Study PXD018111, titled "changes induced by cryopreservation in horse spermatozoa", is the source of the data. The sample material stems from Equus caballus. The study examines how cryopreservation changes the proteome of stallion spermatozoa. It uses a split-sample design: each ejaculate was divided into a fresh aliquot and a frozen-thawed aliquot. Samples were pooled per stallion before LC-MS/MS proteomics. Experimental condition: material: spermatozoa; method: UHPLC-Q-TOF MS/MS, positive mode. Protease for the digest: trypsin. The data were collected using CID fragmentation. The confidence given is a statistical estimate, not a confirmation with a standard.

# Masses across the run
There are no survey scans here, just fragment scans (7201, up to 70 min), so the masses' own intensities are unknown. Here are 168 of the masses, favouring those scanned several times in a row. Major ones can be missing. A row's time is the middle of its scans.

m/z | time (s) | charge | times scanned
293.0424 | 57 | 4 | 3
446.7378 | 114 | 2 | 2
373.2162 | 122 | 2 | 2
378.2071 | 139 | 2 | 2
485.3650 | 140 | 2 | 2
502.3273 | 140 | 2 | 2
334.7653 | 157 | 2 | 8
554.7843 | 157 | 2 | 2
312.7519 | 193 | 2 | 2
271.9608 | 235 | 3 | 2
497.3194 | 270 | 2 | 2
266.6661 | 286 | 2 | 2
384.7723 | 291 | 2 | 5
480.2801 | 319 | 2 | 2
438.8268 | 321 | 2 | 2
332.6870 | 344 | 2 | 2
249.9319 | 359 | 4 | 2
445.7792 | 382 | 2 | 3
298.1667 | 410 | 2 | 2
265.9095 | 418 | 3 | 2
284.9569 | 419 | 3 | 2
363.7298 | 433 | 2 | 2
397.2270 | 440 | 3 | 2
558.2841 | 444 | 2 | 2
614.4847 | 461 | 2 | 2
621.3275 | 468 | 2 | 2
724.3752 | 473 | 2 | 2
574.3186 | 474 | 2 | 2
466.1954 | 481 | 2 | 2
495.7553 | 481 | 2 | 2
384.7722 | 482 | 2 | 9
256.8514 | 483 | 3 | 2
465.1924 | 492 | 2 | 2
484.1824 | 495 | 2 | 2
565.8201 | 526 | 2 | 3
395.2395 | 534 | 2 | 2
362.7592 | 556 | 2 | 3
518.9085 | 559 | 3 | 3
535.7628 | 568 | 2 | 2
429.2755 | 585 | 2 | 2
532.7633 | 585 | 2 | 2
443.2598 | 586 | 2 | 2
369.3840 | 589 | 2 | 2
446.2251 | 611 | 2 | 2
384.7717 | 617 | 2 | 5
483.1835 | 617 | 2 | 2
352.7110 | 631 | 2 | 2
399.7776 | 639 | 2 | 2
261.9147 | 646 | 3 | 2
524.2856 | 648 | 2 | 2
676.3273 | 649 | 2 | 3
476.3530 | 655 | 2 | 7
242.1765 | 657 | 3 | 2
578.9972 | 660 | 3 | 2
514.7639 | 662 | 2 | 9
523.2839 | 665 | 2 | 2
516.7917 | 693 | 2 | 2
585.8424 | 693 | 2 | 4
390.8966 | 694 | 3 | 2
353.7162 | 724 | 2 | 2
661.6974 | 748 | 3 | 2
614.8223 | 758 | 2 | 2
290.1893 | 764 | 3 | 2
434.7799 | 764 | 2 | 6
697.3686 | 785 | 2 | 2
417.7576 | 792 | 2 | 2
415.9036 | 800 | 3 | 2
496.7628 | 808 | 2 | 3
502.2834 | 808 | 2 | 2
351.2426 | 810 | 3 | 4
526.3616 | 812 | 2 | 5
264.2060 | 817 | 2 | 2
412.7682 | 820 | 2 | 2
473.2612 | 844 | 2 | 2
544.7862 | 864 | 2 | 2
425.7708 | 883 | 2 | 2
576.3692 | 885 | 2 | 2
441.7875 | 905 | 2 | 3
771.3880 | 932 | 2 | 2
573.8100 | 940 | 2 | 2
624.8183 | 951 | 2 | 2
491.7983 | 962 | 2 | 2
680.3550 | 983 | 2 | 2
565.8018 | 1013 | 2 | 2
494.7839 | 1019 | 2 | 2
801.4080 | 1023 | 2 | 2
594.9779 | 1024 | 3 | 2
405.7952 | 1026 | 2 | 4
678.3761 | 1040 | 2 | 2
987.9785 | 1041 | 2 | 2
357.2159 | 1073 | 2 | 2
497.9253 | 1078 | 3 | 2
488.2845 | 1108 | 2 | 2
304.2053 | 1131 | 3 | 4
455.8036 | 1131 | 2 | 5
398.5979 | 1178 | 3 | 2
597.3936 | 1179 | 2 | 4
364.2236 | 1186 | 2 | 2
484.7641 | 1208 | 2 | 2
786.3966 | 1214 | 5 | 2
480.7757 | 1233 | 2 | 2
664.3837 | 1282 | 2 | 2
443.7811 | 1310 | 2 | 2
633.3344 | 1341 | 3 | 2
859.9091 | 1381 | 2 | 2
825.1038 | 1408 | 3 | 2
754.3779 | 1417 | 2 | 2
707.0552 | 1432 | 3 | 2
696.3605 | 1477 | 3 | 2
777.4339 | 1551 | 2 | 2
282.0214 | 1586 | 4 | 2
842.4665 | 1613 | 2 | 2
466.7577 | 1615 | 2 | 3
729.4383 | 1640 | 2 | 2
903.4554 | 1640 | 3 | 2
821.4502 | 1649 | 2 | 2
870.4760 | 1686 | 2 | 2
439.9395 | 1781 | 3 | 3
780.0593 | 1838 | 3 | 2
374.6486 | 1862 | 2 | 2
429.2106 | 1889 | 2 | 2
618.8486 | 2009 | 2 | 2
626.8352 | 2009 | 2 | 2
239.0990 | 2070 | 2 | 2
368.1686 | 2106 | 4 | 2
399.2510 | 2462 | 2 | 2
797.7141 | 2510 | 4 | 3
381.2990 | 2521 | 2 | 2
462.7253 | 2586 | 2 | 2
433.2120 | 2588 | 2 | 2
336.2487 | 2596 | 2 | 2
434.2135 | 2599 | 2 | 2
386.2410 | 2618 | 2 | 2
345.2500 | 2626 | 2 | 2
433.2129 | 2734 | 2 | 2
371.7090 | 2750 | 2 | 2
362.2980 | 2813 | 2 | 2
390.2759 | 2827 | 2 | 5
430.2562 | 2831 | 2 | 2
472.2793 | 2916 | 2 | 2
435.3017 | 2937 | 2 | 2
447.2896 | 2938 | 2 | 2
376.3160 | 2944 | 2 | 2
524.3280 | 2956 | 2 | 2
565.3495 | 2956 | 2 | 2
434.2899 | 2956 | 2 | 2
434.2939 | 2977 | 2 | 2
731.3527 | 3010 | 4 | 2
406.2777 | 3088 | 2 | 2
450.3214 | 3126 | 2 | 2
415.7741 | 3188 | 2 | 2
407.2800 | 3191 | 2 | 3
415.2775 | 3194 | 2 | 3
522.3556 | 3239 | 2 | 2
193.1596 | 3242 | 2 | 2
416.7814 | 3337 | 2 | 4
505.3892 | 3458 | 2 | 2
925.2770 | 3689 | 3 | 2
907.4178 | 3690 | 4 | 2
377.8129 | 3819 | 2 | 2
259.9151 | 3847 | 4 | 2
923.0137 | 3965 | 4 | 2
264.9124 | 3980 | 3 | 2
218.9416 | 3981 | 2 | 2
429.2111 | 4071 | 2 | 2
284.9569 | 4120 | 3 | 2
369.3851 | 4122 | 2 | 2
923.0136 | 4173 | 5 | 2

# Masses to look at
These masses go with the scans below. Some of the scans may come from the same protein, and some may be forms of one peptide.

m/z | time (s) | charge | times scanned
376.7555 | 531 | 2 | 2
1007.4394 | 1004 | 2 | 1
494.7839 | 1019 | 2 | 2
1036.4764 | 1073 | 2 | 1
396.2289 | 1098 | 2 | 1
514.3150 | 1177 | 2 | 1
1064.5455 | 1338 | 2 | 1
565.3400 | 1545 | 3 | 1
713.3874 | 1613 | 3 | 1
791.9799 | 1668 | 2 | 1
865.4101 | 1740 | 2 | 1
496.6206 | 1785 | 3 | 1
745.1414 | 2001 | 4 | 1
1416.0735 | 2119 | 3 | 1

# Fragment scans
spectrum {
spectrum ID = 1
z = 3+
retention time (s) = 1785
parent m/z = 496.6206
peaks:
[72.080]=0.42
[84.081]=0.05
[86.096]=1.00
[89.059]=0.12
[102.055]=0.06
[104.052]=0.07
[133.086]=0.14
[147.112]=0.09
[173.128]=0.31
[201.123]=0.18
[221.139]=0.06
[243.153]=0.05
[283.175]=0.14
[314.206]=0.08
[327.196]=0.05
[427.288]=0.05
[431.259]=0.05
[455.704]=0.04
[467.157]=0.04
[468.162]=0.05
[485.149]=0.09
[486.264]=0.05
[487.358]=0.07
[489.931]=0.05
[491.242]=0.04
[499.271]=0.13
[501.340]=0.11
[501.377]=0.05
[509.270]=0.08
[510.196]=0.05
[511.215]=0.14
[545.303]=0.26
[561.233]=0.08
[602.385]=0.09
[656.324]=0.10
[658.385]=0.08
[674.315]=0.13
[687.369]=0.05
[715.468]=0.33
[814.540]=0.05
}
Top candidate: LDMSNIVLTLIQK (0.99)
Assignments:
72.080 Imm-V
84.081 Imm-K-NH3
86.096 Imm-L/I
104.052 Imm-M
147.112 y1
201.123 a2
314.206 internal VLT
427.288 internal IVLT
501.340 y4
561.233 b5
602.385 y5
674.315 b6
715.468 y6
814.540 y7

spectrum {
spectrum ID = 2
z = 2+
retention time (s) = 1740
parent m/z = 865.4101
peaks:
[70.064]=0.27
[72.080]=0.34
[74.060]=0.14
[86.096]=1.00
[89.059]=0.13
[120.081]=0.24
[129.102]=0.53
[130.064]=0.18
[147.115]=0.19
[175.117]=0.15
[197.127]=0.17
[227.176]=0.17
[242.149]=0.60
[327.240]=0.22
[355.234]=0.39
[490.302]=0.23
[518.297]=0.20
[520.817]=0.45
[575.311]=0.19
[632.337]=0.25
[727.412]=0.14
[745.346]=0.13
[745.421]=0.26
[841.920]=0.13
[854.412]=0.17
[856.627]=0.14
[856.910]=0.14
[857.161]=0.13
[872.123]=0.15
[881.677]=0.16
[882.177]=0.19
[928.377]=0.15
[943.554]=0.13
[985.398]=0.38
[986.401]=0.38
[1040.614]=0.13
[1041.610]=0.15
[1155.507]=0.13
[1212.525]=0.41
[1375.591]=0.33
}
Top candidate: GLALYGGLGMDFWCAR (0.99)
Assignments:
86.096 Imm-L/I
120.081 Imm-F
175.117 y1
242.149 b3
327.240 a4
355.234 b4
490.302 a5
518.297 b5
575.311 b6
632.337 b7
727.412 b8-H2O
745.421 b8
856.910 precursor-NH3^2+
928.377 y7
985.398 y8
986.401 y8 iso1
1155.507 y10
1212.525 y11
1375.591 y12

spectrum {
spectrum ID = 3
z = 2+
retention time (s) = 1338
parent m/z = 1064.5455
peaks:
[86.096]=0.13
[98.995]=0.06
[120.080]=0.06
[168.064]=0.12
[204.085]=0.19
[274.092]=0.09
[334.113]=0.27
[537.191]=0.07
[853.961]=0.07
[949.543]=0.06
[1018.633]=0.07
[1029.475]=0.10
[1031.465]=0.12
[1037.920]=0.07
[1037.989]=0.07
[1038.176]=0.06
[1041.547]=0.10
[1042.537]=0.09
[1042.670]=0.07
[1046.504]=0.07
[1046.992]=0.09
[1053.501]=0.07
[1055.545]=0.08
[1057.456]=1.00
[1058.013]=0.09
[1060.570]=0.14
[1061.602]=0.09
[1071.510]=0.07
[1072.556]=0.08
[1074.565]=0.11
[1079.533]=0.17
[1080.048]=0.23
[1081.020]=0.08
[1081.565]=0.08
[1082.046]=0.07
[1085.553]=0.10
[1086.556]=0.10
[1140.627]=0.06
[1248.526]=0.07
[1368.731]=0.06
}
Top candidate: YEEPLQLDPVPADLSTNVK (0.60)
Assignments:
86.096 Imm-L/I
853.961 y16^2+
1055.545 precursor-H2O^2+
1140.627 y11
1368.731 y13

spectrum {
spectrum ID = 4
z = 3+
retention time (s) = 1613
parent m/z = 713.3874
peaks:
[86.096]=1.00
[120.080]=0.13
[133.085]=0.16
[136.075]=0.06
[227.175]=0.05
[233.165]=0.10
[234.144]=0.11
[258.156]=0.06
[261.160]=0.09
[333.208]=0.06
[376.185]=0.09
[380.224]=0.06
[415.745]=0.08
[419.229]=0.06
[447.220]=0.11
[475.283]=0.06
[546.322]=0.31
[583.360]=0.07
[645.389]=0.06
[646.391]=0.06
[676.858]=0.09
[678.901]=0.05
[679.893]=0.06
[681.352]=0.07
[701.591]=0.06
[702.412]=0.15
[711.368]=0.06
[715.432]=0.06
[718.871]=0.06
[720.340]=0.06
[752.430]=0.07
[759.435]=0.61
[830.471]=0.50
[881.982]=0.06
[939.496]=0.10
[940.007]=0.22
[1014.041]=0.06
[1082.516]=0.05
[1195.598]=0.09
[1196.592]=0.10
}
Top candidate: LFDATSFGKDLLAGGVAAAVSK (0.99)
Assignments:
86.096 Imm-L/I
120.080 Imm-F
227.175 internal LL
233.165 a2
234.144 y2
261.160 b2
333.208 y3
376.185 b3
380.224 y9^2+
415.745 y10^2+
419.229 a4
447.220 b4
475.283 y5
546.322 y6
645.389 y7
678.901 y15^2+
681.352 b13-H2O^2+
702.412 y8
718.871 b14^2+
752.430 y16^2+
759.435 y9
830.471 y10
881.982 y19^2+
939.496 y20^2+
1082.516 b10
1195.598 b11
1196.592 b11 iso1

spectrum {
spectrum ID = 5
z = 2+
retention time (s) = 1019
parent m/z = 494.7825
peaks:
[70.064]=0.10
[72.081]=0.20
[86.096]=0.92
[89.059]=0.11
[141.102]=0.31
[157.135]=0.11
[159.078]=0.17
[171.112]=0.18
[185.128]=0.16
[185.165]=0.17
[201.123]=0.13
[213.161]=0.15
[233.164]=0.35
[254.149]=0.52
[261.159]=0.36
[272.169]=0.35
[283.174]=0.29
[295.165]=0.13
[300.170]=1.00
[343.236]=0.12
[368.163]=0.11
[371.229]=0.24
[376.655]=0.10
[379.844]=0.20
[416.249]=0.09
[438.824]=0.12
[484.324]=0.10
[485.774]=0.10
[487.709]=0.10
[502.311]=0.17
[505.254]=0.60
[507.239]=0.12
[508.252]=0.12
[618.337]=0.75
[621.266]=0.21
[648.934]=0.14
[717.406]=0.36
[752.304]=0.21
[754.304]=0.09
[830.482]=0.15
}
Top candidate: ASLVIQMAR (0.98)
Assignments:
72.081 Imm-V
86.096 Imm-L/I
159.078 b2
185.165 internal LV-CO
201.123 internal SL
213.161 internal LV
254.149 b3-H2O
343.236 a4
371.229 b4
485.774 precursor-H2O^2+
505.254 y4
618.337 y5
717.406 y6
830.482 y7

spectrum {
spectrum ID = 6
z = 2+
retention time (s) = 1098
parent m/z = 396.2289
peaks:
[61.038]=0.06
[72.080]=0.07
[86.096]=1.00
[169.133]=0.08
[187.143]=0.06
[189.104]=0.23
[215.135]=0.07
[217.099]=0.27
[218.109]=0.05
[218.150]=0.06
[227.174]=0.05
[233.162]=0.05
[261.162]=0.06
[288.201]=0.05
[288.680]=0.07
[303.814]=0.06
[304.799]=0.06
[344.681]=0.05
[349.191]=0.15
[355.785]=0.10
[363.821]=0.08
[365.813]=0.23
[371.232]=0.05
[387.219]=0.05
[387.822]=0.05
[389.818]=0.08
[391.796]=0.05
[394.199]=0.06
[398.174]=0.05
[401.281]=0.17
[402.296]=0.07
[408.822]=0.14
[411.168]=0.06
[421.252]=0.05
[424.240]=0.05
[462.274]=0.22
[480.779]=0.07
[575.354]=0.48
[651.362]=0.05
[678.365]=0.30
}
Top candidate: LCLIMAK (0.98)
Assignments:
86.096 Imm-L/I
189.104 a2
217.099 b2
218.150 y2
227.174 internal LI
349.191 y3
387.219 precursor-H2O^2+
462.274 y4
575.354 y5
678.365 y6

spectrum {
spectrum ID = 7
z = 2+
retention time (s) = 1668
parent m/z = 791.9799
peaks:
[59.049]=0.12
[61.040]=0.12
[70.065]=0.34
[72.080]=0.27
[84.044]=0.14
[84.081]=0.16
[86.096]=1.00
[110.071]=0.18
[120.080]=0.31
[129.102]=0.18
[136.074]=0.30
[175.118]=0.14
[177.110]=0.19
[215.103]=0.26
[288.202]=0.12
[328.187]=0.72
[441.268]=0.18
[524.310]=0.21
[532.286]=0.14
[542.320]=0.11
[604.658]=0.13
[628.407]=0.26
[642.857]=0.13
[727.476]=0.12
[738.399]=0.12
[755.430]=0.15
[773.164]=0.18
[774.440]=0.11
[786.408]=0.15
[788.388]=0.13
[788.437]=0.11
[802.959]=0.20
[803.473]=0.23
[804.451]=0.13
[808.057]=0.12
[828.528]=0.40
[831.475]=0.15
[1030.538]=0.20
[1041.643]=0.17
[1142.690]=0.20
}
Top candidate: DVILTNVTVVQLLR (0.99)
Assignments:
72.080 Imm-V
84.044 Imm-Q-NH3
86.096 Imm-L/I
175.118 y1
215.103 b2
288.202 y2
328.187 b3
441.268 b4
524.310 b5-H2O
542.320 b5
628.407 y5
727.476 y6
738.399 b7-NH3
755.430 b7
828.528 y7
1041.643 y9
1142.690 y10

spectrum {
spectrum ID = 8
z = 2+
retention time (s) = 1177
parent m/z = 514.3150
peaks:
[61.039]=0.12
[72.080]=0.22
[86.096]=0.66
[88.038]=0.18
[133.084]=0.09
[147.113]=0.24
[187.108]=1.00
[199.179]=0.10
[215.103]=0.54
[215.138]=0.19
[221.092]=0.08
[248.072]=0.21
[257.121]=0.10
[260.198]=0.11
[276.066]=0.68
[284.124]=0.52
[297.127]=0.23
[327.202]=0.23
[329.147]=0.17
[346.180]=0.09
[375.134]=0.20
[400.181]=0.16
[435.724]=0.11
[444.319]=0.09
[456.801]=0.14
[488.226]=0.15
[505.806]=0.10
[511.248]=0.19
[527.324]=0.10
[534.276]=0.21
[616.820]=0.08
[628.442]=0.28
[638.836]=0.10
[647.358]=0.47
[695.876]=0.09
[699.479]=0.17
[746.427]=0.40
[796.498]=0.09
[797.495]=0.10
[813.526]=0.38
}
Top candidate: DVNAAIALIK (0.75)
Assignments:
72.080 Imm-V
86.096 Imm-L/I
88.038 a1
147.113 y1
187.108 a2
215.103 b2
260.198 y2
327.202 internal AAIA
329.147 b3
400.181 b4
444.319 y4
456.801 y9^2+
505.806 precursor-NH3^2+
628.442 y6
699.479 y7
796.498 y8-NH3
813.526 y8

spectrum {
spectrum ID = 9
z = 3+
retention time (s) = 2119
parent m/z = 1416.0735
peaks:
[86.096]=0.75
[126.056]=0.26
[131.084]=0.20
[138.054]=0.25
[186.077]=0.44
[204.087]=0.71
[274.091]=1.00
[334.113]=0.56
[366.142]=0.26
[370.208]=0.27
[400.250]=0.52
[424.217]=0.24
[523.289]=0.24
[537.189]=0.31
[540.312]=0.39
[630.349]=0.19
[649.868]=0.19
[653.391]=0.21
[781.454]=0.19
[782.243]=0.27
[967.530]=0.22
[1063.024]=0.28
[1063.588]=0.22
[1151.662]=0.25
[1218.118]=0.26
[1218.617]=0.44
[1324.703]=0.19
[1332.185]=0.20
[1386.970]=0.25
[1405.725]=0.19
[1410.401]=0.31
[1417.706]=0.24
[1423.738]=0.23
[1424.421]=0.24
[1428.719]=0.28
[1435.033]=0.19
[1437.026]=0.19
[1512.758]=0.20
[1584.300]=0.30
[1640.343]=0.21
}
Top candidate: QLQAVLQWIAASQFNIPTLYFLGDDDGQLEKLPEVSAK (0.90)
Assignments:
86.096 Imm-L/I
370.208 b3
424.217 b4-NH3
523.289 b5-NH3
540.312 b5
630.349 y6
649.868 y12^2+
653.391 b6
781.454 b7
967.530 b8
1063.588 b9-NH3
1151.662 b10
1218.118 y22^2+
1218.617 y22^2+ iso1
1410.401 precursor-NH3^3+
1512.758 y27^2+
1640.343 y30^2+

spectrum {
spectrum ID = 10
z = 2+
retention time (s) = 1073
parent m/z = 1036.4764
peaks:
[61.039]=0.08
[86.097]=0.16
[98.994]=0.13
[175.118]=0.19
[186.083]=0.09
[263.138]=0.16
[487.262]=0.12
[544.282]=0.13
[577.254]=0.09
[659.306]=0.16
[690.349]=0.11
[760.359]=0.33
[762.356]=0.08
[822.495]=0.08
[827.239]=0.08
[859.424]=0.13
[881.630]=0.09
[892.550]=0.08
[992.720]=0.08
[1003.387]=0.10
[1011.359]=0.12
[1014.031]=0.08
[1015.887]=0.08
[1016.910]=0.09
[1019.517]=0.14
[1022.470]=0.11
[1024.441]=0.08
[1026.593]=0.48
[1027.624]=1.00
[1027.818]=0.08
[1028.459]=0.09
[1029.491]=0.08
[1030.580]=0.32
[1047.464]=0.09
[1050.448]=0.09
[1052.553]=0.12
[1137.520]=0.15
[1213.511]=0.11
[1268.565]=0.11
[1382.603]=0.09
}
Top candidate: VYADQLNMDYVTN(deam)GPQSR (0.99)
Assignments:
86.097 Imm-L/I
175.118 y1
263.138 b2
487.262 y4
544.282 y5
577.254 b5
659.306 y6
690.349 b6
760.359 y7
859.424 y8
1022.470 y9
1050.448 b9
1137.520 y10
1213.511 b10
1268.565 y11
1382.603 y12

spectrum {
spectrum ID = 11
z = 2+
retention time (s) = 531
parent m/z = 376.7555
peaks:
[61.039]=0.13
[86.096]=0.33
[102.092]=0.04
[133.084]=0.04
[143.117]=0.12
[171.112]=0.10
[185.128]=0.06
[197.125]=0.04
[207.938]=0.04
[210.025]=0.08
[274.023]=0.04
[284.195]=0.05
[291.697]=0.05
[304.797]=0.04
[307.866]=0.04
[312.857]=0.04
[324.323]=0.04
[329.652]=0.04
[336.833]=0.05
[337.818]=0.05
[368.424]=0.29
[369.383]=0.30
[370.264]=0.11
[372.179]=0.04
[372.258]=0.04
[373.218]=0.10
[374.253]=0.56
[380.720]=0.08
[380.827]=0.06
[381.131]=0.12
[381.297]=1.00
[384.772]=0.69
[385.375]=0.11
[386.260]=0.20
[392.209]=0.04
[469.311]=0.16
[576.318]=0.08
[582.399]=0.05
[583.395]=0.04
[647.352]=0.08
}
Top candidate: unknown

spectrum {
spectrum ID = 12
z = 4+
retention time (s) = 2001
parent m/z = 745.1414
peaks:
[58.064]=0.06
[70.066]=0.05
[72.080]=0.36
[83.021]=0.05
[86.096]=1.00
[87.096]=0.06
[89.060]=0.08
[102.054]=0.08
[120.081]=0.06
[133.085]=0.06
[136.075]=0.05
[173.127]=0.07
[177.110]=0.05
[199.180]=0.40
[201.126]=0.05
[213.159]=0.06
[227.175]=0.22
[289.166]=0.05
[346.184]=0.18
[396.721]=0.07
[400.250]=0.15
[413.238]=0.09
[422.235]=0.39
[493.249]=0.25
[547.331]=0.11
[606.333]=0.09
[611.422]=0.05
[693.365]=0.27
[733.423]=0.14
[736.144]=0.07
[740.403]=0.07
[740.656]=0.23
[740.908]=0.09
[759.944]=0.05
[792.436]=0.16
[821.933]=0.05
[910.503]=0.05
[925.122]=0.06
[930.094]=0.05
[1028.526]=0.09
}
Top candidate: LLADPTGAFGKETDLLLDDSLVSLFGNR (0.90)
Assignments:
70.066 Imm-P
72.080 Imm-V
86.096 Imm-L/I
102.054 Imm-E
120.081 Imm-F
199.180 a2
213.159 internal LV
227.175 b2
289.166 y2
346.184 y3
396.721 y7^2+
413.238 b4
493.249 y4
606.333 y5
693.365 y6
792.436 y7
821.933 b16^2+

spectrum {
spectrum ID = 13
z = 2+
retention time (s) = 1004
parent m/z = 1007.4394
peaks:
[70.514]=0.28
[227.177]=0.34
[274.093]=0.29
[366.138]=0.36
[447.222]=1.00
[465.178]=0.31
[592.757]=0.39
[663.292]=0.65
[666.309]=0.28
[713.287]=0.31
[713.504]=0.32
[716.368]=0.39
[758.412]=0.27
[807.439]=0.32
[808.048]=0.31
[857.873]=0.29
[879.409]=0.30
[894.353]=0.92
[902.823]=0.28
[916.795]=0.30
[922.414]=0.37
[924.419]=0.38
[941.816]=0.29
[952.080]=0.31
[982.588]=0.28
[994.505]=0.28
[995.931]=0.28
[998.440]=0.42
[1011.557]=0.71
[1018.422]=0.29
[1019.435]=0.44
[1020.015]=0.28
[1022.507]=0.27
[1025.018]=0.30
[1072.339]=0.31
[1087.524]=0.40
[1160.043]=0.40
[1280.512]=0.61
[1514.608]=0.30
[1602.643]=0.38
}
Top candidate: LLGESSFNC(cam)DDISEGENK (0.90)
Assignments:
227.177 b2
447.222 y4
663.292 y6
716.368 b7-H2O
894.353 y16^2+
998.440 precursor-H2O^2+
1280.512 y11
1514.608 y13

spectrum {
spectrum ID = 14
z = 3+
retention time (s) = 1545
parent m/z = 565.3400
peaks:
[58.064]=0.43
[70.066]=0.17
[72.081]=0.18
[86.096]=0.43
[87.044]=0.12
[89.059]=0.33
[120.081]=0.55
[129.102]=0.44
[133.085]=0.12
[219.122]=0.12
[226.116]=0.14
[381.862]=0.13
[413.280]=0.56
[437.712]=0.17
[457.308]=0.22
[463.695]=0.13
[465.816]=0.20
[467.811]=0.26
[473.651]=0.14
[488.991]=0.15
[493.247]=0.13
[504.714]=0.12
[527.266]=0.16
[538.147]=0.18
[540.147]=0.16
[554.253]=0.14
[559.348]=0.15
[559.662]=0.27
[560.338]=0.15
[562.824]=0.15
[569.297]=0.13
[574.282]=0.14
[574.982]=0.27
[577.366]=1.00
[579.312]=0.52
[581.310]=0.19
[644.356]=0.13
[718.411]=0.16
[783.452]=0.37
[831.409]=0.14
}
Top candidate: KSGLIALSDFFVLKR (0.60)
Assignments:
72.081 Imm-V
86.096 Imm-L/I
120.081 Imm-F
559.662 precursor-NH3^3+
562.824 y9^2+
581.310 b11-H2O^2+
783.452 y14^2+

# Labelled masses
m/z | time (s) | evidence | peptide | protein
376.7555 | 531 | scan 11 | unknown | -
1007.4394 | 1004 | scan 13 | LLGESSFNC(cam)DDISEGENK | AKAP4
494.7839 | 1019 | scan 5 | ASLVIQMAR | AKAP4
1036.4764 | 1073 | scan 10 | VYADQLNMDYVTN(deam)GPQSR | AKAP4
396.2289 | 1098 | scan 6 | LCLIMAK | a variant or close relative of AKAP4
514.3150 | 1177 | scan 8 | DVNAAIALIK (uncertain) | -
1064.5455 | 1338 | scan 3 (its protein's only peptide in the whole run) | YEEPLQLDPVPADLSTNVK (uncertain) | Fibrous sheath CABYR binding protein (A0A9L0TGR2), if the peptide is right (rests on one peptide)
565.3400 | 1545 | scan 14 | KSGLIALSDFFVLKR (uncertain) | ROPN1L, if the peptide is right
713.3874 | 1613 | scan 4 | LFDATSFGKDLLAGGVAAAVSK | SLC25A31
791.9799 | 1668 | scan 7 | DVILTNVTVVQLLR | GAPDHS
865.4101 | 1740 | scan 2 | GLALYGGLGMDFWCAR | ACRBP
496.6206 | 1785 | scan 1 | LDMSNIVLTLIQK | AKAP4
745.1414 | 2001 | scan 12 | LLADPTGAFGKETDLLLDDSLVSLFGNR | Peroxiredoxin-5 (A0A9L0TGT9)
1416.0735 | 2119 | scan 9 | QLQAVLQWIAASQFNIPTLYFLGDDDGQLEKLPEVSAK | AKAP4

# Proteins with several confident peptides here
- Scans 1, 5, 6, 9, 10 and 13: 6 peptides of A-kinase anchoring protein 4 (AKAP4, F6Y5Z4) or of its close relatives.